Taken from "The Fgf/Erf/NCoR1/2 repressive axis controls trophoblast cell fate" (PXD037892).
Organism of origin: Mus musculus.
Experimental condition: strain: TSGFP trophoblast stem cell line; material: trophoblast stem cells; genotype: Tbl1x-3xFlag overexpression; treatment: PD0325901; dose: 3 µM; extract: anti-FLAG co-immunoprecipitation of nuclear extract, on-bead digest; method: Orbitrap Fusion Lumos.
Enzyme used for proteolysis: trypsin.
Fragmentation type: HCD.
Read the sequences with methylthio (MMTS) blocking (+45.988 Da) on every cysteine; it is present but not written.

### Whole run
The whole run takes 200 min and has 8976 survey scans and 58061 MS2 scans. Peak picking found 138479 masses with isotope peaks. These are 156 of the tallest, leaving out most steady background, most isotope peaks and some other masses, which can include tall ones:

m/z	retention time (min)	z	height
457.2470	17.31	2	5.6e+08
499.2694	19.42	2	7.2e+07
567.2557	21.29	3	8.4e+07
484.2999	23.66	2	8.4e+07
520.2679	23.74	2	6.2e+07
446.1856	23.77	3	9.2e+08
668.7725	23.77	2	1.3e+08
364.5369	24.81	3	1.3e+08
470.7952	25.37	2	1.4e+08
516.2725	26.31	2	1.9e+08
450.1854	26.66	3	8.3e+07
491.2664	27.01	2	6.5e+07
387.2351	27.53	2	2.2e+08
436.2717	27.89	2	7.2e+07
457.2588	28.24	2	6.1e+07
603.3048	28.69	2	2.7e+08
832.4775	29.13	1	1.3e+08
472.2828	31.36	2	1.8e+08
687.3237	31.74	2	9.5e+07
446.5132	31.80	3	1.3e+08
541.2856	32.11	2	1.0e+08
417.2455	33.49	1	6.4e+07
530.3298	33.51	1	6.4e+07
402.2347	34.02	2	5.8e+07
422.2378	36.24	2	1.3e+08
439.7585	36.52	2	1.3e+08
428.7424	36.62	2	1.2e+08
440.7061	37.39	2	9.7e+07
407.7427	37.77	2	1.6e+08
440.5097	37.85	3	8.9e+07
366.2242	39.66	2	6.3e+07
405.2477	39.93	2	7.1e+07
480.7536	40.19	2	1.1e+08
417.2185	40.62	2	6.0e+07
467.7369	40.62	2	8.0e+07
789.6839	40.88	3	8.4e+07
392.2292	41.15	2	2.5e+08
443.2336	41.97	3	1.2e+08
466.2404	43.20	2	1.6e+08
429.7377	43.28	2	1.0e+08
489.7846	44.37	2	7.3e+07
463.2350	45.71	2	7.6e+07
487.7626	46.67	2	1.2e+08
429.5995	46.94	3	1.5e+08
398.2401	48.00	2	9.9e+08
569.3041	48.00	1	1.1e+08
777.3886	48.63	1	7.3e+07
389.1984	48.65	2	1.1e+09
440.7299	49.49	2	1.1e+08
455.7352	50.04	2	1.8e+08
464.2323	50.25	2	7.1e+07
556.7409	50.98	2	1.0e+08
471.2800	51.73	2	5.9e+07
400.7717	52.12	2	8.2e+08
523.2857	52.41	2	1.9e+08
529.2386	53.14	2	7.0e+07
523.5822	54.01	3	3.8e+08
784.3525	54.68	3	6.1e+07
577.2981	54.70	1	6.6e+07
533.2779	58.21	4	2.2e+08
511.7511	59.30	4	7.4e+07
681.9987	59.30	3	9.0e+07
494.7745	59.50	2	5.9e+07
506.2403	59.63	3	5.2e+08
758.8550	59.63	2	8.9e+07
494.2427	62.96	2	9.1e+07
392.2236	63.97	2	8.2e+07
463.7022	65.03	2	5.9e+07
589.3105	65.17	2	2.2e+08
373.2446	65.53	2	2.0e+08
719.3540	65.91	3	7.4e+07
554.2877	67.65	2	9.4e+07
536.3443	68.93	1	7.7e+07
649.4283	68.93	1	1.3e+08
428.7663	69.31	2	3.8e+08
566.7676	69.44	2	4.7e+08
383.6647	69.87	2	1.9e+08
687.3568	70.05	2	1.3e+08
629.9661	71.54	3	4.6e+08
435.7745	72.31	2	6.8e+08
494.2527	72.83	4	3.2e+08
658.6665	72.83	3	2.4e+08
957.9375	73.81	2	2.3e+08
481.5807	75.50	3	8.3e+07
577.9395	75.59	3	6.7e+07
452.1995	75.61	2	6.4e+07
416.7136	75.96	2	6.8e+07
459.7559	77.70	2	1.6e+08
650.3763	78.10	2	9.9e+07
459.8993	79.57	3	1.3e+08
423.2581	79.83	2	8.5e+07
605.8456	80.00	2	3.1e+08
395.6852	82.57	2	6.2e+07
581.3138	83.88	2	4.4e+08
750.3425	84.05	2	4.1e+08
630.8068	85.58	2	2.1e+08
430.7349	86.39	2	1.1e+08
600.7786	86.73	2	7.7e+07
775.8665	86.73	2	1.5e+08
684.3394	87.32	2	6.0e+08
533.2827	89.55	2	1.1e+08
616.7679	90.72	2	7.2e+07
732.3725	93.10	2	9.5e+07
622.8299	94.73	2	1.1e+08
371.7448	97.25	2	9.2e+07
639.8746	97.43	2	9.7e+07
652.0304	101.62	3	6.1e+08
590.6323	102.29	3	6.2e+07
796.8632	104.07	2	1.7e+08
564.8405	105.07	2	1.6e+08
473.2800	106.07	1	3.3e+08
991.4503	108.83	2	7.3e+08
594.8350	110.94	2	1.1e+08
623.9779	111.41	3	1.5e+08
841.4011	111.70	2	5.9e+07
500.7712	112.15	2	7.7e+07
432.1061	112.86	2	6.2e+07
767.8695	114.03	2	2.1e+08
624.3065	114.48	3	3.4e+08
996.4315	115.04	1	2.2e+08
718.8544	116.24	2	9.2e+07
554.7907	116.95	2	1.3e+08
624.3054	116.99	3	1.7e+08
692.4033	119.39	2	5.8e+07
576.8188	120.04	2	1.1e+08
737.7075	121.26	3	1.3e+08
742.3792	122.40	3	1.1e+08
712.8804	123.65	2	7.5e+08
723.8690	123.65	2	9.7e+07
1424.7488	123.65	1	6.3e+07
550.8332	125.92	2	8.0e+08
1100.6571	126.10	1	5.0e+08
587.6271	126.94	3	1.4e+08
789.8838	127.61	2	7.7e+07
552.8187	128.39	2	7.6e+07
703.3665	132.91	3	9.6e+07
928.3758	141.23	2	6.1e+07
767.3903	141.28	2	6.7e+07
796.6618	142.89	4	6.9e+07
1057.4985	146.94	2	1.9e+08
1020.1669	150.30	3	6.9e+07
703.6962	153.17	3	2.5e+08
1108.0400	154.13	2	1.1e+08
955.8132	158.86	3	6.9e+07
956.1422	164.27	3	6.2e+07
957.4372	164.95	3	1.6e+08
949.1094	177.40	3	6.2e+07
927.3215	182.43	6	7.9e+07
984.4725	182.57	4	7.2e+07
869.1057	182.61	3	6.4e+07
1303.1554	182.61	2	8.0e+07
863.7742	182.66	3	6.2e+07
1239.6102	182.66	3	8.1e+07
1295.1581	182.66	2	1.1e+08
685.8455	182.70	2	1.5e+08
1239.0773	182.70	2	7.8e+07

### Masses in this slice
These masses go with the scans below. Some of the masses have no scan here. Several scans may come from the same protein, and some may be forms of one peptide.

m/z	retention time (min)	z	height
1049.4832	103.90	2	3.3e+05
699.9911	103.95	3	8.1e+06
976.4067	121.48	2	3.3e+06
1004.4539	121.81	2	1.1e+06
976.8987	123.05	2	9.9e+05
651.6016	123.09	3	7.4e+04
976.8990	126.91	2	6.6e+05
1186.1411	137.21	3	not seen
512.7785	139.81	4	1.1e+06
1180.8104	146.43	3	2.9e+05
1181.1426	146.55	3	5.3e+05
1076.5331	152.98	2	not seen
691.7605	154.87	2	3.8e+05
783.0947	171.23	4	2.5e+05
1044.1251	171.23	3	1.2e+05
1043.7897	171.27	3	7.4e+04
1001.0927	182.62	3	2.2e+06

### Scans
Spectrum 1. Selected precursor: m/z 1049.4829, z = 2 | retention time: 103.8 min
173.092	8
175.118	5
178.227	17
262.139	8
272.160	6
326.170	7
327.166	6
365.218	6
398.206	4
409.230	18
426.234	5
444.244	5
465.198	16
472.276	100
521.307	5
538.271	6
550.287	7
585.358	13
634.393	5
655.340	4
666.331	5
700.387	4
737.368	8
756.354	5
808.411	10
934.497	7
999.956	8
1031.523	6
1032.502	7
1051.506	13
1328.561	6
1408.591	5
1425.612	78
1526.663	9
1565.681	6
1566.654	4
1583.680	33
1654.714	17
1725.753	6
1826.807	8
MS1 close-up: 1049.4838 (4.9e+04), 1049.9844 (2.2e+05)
Peptide candidates:
1. TAVTAAGTPCQGWAAQEPHR (very strong)
Annotation: 175.118 is y1, 409.230 is y3, 538.271 is y4, 666.331 is y5, 737.368 is y6, 808.411 is y7, 1051.506 is y9, 1328.561 is y11, 1425.612 is y12, 1526.663 is y13, 1583.680 is y14, 1654.714 is y15, 1725.753 is y16, 1826.807 is y17, 173.092 is b2, 272.160 is b3, 444.244 is b5, 1408.591 is y12-NH3, 1565.681 is y14-H2O, 1566.654 is y14-NH3, 426.234 is b5-H2O, 655.340 is b8-H2O, 327.166 is int AGTP

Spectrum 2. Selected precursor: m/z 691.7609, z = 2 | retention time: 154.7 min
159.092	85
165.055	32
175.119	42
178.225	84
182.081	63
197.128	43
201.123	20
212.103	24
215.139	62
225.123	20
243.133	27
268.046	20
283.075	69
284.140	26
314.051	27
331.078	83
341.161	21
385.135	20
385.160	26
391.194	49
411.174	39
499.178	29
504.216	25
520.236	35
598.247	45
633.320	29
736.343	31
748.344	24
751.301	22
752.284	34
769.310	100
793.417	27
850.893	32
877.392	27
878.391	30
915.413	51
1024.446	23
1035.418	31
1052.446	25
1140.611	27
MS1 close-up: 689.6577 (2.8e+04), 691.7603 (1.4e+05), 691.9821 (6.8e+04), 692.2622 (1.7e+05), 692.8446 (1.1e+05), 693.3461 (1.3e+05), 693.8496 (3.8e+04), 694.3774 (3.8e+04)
Peptide candidates:
1. NPDGDVNGPWCY (very strong)
Annotation: 182.081 is y1, 331.078 is y2, 212.103 is b2, 499.178 is b5, 598.247 is b6, 769.310 is b8, 1052.446 is b10, 751.301 is b8-H2O, 752.284 is b8-NH3, 1035.418 is b10-NH3, 1024.446 is a10, 341.161 is int GPW, 385.135 is int PDGD, 159.092 is imm(W)

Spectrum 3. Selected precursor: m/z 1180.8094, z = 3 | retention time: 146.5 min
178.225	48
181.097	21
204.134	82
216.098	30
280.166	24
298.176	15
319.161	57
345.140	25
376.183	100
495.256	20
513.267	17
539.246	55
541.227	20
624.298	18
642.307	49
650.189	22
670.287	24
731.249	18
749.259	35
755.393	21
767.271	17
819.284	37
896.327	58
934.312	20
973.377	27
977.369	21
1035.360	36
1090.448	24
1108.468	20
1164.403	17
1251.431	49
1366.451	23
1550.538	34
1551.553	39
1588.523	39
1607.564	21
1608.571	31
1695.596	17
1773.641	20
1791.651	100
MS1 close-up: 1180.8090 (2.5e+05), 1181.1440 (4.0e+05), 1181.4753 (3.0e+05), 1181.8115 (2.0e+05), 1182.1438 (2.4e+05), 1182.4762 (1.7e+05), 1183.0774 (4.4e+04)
Peptide candidates:
1. CSETGGSVVELPTVSQEPSGPSDSETDCMYGN[Deamidated]GK (strong)
Annotation: 204.134 is y2, 319.161 is y3, 376.183 is y4, 539.246 is y5, 670.287 is y6, 819.284 is y7, 934.312 is y8, 1035.360 is y9, 1164.403 is y10, 1251.431 is y11, 1366.451 is y12, 1550.538 is y14, 1607.564 is y15, 1791.651 is y17, 896.327 is y17++, 767.271 is b8, 1108.468 is b11, 1773.641 is y17-H2O, 650.189 is b7-H2O, 749.259 is b8-H2O, 977.369 is b10-H2O, 1090.448 is b11-H2O, 216.098 is int SQ, 280.166 is int PTV-H2O, 298.176 is int PTV, 345.140 is int SQE, 513.267 is int PTVSQ, 541.227 is int PSGPSD, 642.307 is int PTVSQE, 1551.553 is y14 13C, 1608.571 is y15 13C

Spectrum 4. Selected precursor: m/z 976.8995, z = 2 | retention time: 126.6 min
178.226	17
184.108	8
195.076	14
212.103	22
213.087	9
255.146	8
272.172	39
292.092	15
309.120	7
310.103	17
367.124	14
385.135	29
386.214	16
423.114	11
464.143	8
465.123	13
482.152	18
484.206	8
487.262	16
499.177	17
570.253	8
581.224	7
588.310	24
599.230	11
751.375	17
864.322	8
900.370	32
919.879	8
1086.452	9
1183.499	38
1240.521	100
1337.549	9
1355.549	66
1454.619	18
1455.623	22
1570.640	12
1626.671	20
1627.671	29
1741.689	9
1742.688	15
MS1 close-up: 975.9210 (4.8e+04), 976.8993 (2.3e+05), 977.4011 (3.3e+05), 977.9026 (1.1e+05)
Peptide candidates:
1. NPDGDVN[Deamidated]GPWCYTTNPR (very strong)
Annotation: 272.172 is y2, 386.214 is y3, 487.262 is y4, 588.310 is y5, 751.375 is y6, 900.370 is y7, 1086.452 is y8, 1183.499 is y9, 1240.521 is y10, 1355.549 is y11, 1454.619 is y12, 1626.671 is y14, 1741.689 is y15, 919.879 is y16++, 212.103 is b2, 499.177 is b5, 255.146 is y2-NH3, 1337.549 is y11-H2O, 195.076 is b2-NH3, 309.120 is b3-H2O, 310.103 is b3-NH3, 367.124 is b4-NH3, 482.152 is b5-NH3, 581.224 is b6-NH3, 184.108 is a2, 213.087 is int PD, 385.135 is int PDGD, 484.206 is int PDGDV, 599.230 is int PDGDVN[Deamidated], 1455.623 is y12 13C, 1627.671 is y14 13C, 1742.688 is y15 13C

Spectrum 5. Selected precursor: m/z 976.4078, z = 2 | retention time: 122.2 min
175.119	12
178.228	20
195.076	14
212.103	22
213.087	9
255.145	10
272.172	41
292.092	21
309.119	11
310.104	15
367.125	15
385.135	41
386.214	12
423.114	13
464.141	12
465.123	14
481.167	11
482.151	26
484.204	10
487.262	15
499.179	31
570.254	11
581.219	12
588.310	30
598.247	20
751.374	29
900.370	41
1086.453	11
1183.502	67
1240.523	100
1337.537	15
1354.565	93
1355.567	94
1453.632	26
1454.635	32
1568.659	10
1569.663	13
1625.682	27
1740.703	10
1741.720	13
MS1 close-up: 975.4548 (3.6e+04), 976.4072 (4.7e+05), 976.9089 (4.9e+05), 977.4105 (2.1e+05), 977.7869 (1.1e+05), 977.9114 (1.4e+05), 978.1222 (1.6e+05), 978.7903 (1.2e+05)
Compared with scan 4, this peptide measures about 0.98 Da lighter. Recurring here: scan 4's y3, y4, y5, y6, y7, y8, y9 and y10. Shifted by that mass: that scan's y11 to 1354.565, y12 to 1453.632, y14 to 1625.682, y15 to 1740.703.
Peptide candidates:
1. NPDGDVNGPWCYTTNPR (very strong)
Annotation: 175.119 is y1, 272.172 is y2, 386.214 is y3, 487.262 is y4, 588.310 is y5, 751.374 is y6, 900.370 is y7, 1086.453 is y8, 1183.502 is y9, 1240.523 is y10, 1354.565 is y11, 1453.632 is y12, 1568.659 is y13, 1625.682 is y14, 1740.703 is y15, 212.103 is b2, 499.179 is b5, 598.247 is b6, 255.145 is y2-NH3, 1337.537 is y11-NH3, 195.076 is b2-NH3, 309.119 is b3-H2O, 310.104 is b3-NH3, 367.125 is b4-NH3, 481.167 is b5-H2O, 482.151 is b5-NH3, 581.219 is b6-NH3, 570.254 is a6, 213.087 is int PD, 385.135 is int PDGD, 484.204 is int PDGDV, 1355.567 is y11 13C, 1454.635 is y12 13C, 1569.663 is y13 13C, 1741.720 is y15 13C

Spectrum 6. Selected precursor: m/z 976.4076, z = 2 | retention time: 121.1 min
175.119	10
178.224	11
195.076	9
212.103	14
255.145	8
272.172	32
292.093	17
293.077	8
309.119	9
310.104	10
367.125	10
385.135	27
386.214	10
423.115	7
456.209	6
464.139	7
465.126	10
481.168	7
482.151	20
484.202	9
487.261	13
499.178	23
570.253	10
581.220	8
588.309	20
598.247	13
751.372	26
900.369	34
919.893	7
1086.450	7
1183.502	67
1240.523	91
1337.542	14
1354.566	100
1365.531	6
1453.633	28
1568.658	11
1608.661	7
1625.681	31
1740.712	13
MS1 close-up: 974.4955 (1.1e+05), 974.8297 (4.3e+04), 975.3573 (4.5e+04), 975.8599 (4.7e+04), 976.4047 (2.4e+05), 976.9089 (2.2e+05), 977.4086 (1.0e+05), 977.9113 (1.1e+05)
The same precursor as scan 5. Recurring here: that scan's y8, y9, y10, y11, y12, y13, y14 and y15.
Peptide candidates:
1. NPDGDVNGPWCYTTNPR (very strong)
Annotation: 175.119 is y1, 272.172 is y2, 386.214 is y3, 487.261 is y4, 588.309 is y5, 751.372 is y6, 900.369 is y7, 1086.450 is y8, 1183.502 is y9, 1240.523 is y10, 1354.566 is y11, 1453.633 is y12, 1568.658 is y13, 1625.681 is y14, 1740.712 is y15, 212.103 is b2, 499.178 is b5, 598.247 is b6, 255.145 is y2-NH3, 1337.542 is y11-NH3, 1608.661 is y14-NH3, 195.076 is b2-NH3, 309.119 is b3-H2O, 310.104 is b3-NH3, 367.125 is b4-NH3, 481.168 is b5-H2O, 482.151 is b5-NH3, 581.220 is b6-NH3, 570.253 is a6, 385.135 is int PDGD, 484.202 is int PDGDV

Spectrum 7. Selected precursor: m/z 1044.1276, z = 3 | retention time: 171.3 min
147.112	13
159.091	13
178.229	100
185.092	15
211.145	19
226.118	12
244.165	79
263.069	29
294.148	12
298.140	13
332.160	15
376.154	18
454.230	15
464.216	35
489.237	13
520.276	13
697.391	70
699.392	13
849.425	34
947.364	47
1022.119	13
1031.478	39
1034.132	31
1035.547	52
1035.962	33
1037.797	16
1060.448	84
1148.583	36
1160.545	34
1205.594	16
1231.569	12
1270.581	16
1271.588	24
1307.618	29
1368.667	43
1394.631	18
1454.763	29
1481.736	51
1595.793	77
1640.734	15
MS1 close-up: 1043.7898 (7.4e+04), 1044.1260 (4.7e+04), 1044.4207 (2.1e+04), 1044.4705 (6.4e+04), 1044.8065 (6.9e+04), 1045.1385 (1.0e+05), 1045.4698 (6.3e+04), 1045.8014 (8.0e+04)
Peptide candidates:
1. KLYDYCDIPLCASASSFECGKPQVEPK at M+1 (strong)
Annotation: 147.112 is y1, 244.165 is y2, 697.391 is y6, 1160.545 is y10, 1307.618 is y11, 1394.631 is y12, 520.276 is b4, 947.364 is b7, 1060.448 is b8, 1270.581 is b10, 1037.797 is prec-H2O+++, 454.230 is int PQVE, 1271.588 is b10 13C

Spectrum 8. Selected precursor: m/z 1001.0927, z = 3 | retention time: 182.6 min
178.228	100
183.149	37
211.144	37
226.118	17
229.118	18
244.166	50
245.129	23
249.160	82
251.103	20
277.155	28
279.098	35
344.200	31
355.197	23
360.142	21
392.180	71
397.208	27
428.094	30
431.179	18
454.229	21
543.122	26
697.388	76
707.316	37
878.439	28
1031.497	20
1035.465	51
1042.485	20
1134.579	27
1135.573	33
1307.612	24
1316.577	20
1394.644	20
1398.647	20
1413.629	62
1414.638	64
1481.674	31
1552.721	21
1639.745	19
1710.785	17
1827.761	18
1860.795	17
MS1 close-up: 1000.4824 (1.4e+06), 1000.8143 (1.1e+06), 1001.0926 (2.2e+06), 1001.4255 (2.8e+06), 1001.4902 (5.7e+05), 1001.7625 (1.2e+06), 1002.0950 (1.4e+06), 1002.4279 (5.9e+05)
Peptide candidates:
1. LYDYCDIPLCASASSFECGKPQVEPK (strong)
Annotation: 244.166 is y2, 697.388 is y6, 1031.497 is y9, 1307.612 is y11, 1394.644 is y12, 1481.674 is y13, 1552.721 is y14, 1639.745 is y15, 1710.785 is y16, 1035.465 is y19++, 277.155 is b2, 392.180 is b3, 355.197 is y3-H2O, 249.160 is a2, 360.142 is int PLC, 428.094 is int DYC, 431.179 is int PLCA, 454.229 is int PQVE, 543.122 is int DYCD

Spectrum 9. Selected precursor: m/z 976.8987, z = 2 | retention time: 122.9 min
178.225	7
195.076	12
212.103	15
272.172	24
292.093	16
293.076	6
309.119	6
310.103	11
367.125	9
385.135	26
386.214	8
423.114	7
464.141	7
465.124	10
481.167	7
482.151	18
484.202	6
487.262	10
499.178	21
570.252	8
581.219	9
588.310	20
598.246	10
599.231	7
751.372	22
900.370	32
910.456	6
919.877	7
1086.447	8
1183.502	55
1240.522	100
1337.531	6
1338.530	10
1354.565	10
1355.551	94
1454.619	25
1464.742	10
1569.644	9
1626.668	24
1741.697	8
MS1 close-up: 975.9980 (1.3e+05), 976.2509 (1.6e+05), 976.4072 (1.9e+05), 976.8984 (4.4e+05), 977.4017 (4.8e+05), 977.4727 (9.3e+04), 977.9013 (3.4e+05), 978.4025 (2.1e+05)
Same precursor as scan 4, but 4 min earlier. Recurring here: that scan's y8, y9, y10, y11, y12, y14, y15 and y16++.
Peptide candidates:
1. NPDGDVN[Deamidated]GPWCYTTNPR (very strong)
Annotation: 272.172 is y2, 386.214 is y3, 487.262 is y4, 588.310 is y5, 751.372 is y6, 900.370 is y7, 1086.447 is y8, 1183.502 is y9, 1240.522 is y10, 1355.551 is y11, 1454.619 is y12, 1569.644 is y13, 1626.668 is y14, 1741.697 is y15, 919.877 is y16++, 212.103 is b2, 499.178 is b5, 598.246 is b6, 1337.531 is y11-H2O, 1338.530 is y11-NH3, 195.076 is b2-NH3, 309.119 is b3-H2O, 310.103 is b3-NH3, 367.125 is b4-NH3, 481.167 is b5-H2O, 482.151 is b5-NH3, 581.219 is b6-NH3, 570.252 is a6, 385.135 is int PDGD, 484.202 is int PDGDV, 599.231 is int PDGDVN[Deamidated]

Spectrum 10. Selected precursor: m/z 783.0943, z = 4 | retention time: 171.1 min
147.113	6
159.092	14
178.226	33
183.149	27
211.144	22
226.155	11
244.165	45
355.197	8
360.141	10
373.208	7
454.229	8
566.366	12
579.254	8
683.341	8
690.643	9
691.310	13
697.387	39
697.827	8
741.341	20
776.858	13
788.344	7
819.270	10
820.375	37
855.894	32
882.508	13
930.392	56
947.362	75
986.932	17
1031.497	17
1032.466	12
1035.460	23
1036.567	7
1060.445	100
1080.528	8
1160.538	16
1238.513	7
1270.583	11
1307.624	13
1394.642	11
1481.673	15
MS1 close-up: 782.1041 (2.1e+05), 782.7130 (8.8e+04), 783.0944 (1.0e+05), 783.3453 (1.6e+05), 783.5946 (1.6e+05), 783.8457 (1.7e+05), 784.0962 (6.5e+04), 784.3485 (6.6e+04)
Compared with scan 8, this peptide measures about 128.09 Da heavier. Shared peaks include that scan's y2, y6, y9, y12, y13 and y19++.
Peptide candidates:
1. KLYDYCDIPLCASASSFECGKPQVEPK (very strong)
Annotation: 147.113 is y1, 244.165 is y2, 373.208 is y3, 697.387 is y6, 882.508 is y8, 1031.497 is y9, 1160.538 is y10, 1394.642 is y12, 697.827 is y12++, 1481.673 is y13, 741.341 is y13++, 776.858 is y14++, 820.375 is y15++, 855.894 is y16++, 930.392 is y17++, 986.932 is y18++, 1035.460 is y19++, 690.643 is y19+++, 683.341 is b5, 947.362 is b7, 1060.445 is b8, 579.254 is b9++, 1270.583 is b10, 226.155 is y2-H2O, 355.197 is y3-H2O, 183.149 is int IP-CO, 211.144 is int IP, 360.141 is int PLC, 454.229 is int PQVE

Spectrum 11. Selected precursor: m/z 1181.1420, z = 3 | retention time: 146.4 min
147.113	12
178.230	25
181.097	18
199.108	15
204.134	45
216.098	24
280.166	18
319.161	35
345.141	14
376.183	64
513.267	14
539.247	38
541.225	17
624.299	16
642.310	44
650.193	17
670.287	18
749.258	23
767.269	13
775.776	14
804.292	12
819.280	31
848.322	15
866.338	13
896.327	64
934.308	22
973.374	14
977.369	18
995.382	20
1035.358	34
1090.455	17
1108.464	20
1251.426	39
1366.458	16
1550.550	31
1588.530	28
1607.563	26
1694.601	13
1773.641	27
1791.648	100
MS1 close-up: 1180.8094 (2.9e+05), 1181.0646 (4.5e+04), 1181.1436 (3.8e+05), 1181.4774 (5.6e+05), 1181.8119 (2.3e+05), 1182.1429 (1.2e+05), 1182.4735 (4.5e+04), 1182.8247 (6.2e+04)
Peptide candidates:
1. CSETGGSVVELPTVSQEPSGPSDSETDCMYGN[Deamidated]GK at M+1 (strong)
Annotation: 147.113 is y1, 204.134 is y2, 319.161 is y3, 376.183 is y4, 539.247 is y5, 670.287 is y6, 819.280 is y7, 934.308 is y8, 1035.358 is y9, 1251.426 is y11, 1366.458 is y12, 1550.550 is y14, 775.776 is y14++, 1607.563 is y15, 804.292 is y15++, 1694.601 is y16, 1791.648 is y17, 896.327 is y17++, 767.269 is b8, 866.338 is b9, 995.382 is b10, 1108.464 is b11, 1773.641 is y17-H2O, 650.193 is b7-H2O, 749.258 is b8-H2O, 848.322 is b9-H2O, 977.369 is b10-H2O, 1090.455 is b11-H2O, 181.097 is int PT-H2O, 199.108 is int PT, 216.098 is int SQ, 345.141 is int SQE, 513.267 is int PTVSQ, 541.225 is int PSGPSD, 642.310 is int PTVSQE

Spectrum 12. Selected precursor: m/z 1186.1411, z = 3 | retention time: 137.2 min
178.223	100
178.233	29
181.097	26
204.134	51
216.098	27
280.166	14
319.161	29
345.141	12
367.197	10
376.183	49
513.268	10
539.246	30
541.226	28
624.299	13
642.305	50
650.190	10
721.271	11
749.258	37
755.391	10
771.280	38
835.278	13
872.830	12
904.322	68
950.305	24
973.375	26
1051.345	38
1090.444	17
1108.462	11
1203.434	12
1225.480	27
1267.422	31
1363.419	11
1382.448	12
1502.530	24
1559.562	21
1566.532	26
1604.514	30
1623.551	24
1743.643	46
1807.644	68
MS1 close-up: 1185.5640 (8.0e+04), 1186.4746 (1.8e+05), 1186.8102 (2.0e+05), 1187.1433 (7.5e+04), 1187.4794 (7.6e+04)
Against scan 3, the neutral mass is about 16.00 Da heavier. Shared peaks include that scan's b11, y2, y3, y4 and y5. Moved by the same mass: that scan's y7 to 835.278, y8 to 950.305, y9 to 1051.345, y11 to 1267.422, y12 to 1382.448.
Peptide candidates:
1. CSETGGSVVELPTVSQEPSGPSDSETDCM[Oxidation]YGN[Deamidated]GK (strong)
Annotation: 204.134 is y2, 319.161 is y3, 376.183 is y4, 539.246 is y5, 835.278 is y7, 950.305 is y8, 1051.345 is y9, 1267.422 is y11, 1382.448 is y12, 1566.532 is y14, 1623.551 is y15, 1807.644 is y17, 904.322 is y17++, 1108.462 is b11, 771.280 is y7-CH4SO, 1203.434 is y11-CH4SO, 1502.530 is y14-CH4SO, 1559.562 is y15-CH4SO, 1743.643 is y17-CH4SO, 650.190 is b7-H2O, 749.258 is b8-H2O, 1090.444 is b11-H2O, 216.098 is int SQ, 345.141 is int SQE, 513.268 is int PTVSQ, 541.226 is int PSGPSD, 642.305 is int PTVSQE

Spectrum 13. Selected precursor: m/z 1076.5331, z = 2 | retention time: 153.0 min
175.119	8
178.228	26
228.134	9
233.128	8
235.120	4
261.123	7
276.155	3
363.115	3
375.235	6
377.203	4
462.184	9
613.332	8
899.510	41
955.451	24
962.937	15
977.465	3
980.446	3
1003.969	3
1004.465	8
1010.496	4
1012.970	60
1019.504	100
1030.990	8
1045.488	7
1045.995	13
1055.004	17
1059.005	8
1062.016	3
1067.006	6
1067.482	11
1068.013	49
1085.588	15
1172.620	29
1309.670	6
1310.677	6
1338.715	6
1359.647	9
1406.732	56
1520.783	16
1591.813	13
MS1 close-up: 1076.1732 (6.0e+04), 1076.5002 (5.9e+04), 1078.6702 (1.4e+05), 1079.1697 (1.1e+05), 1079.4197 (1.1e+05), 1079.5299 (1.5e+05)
Peptide candidates:
1. VVGGCVANPHSWPWQISLR (very strong)
Annotation: 175.119 is y1, 375.235 is y3, 899.510 is y7, 1085.588 is y8, 1172.620 is y9, 1309.670 is y10, 1406.732 is y11, 1520.783 is y12, 1591.813 is y13, 977.465 is y17++, 462.184 is b5, 980.446 is b10, 1067.482 is b11, 1068.013 is prec-NH3++, 235.120 is int PH, 363.115 is int VGGC, 1310.677 is y10 13C

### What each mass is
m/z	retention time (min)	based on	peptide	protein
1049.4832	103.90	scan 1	TAVTAAGTPCQGWAAQEPHR	Plg
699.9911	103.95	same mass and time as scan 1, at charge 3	TAVTAAGTPCQGWAAQEPHR	Plg
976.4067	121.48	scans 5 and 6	NPDGDVNGPWCYTTNPR	Plg
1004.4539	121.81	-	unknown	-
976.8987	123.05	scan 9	NPDGDVN[Deamidated]GPWCYTTNPR	Plg
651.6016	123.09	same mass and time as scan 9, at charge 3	NPDGDVN[Deamidated]GPWCYTTNPR	Plg
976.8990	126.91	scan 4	NPDGDVN[Deamidated]GPWCYTTNPR	Plg
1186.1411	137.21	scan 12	CSETGGSVVELPTVSQEPSGPSDSETDCM[Oxidation]YGN[Deamidated]GK	Plg
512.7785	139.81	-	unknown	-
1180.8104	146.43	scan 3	CSETGGSVVELPTVSQEPSGPSDSETDCMYGN[Deamidated]GK	Plg
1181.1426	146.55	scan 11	CSETGGSVVELPTVSQEPSGPSDSETDCMYGN[Deamidated]GK at M+1	Plg
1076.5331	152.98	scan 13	VVGGCVANPHSWPWQISLR	Plg
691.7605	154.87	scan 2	NPDGDVNGPWCY	Plg
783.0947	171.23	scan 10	KLYDYCDIPLCASASSFECGKPQVEPK	Plg
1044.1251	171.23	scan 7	KLYDYCDIPLCASASSFECGKPQVEPK at M+1	Plg
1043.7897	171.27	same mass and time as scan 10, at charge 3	KLYDYCDIPLCASASSFECGKPQVEPK	Plg
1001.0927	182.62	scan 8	LYDYCDIPLCASASSFECGKPQVEPK	Plg

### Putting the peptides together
- Scans 1, 2, 3, 4, 5, 6, 7, 8, 9, 10, 11, 12 and 13: 7 peptides of Plasminogen (Plg, P20918). These scans cover residues 454-487, 493-512, 533-576 and 582-600 of its 812 residues.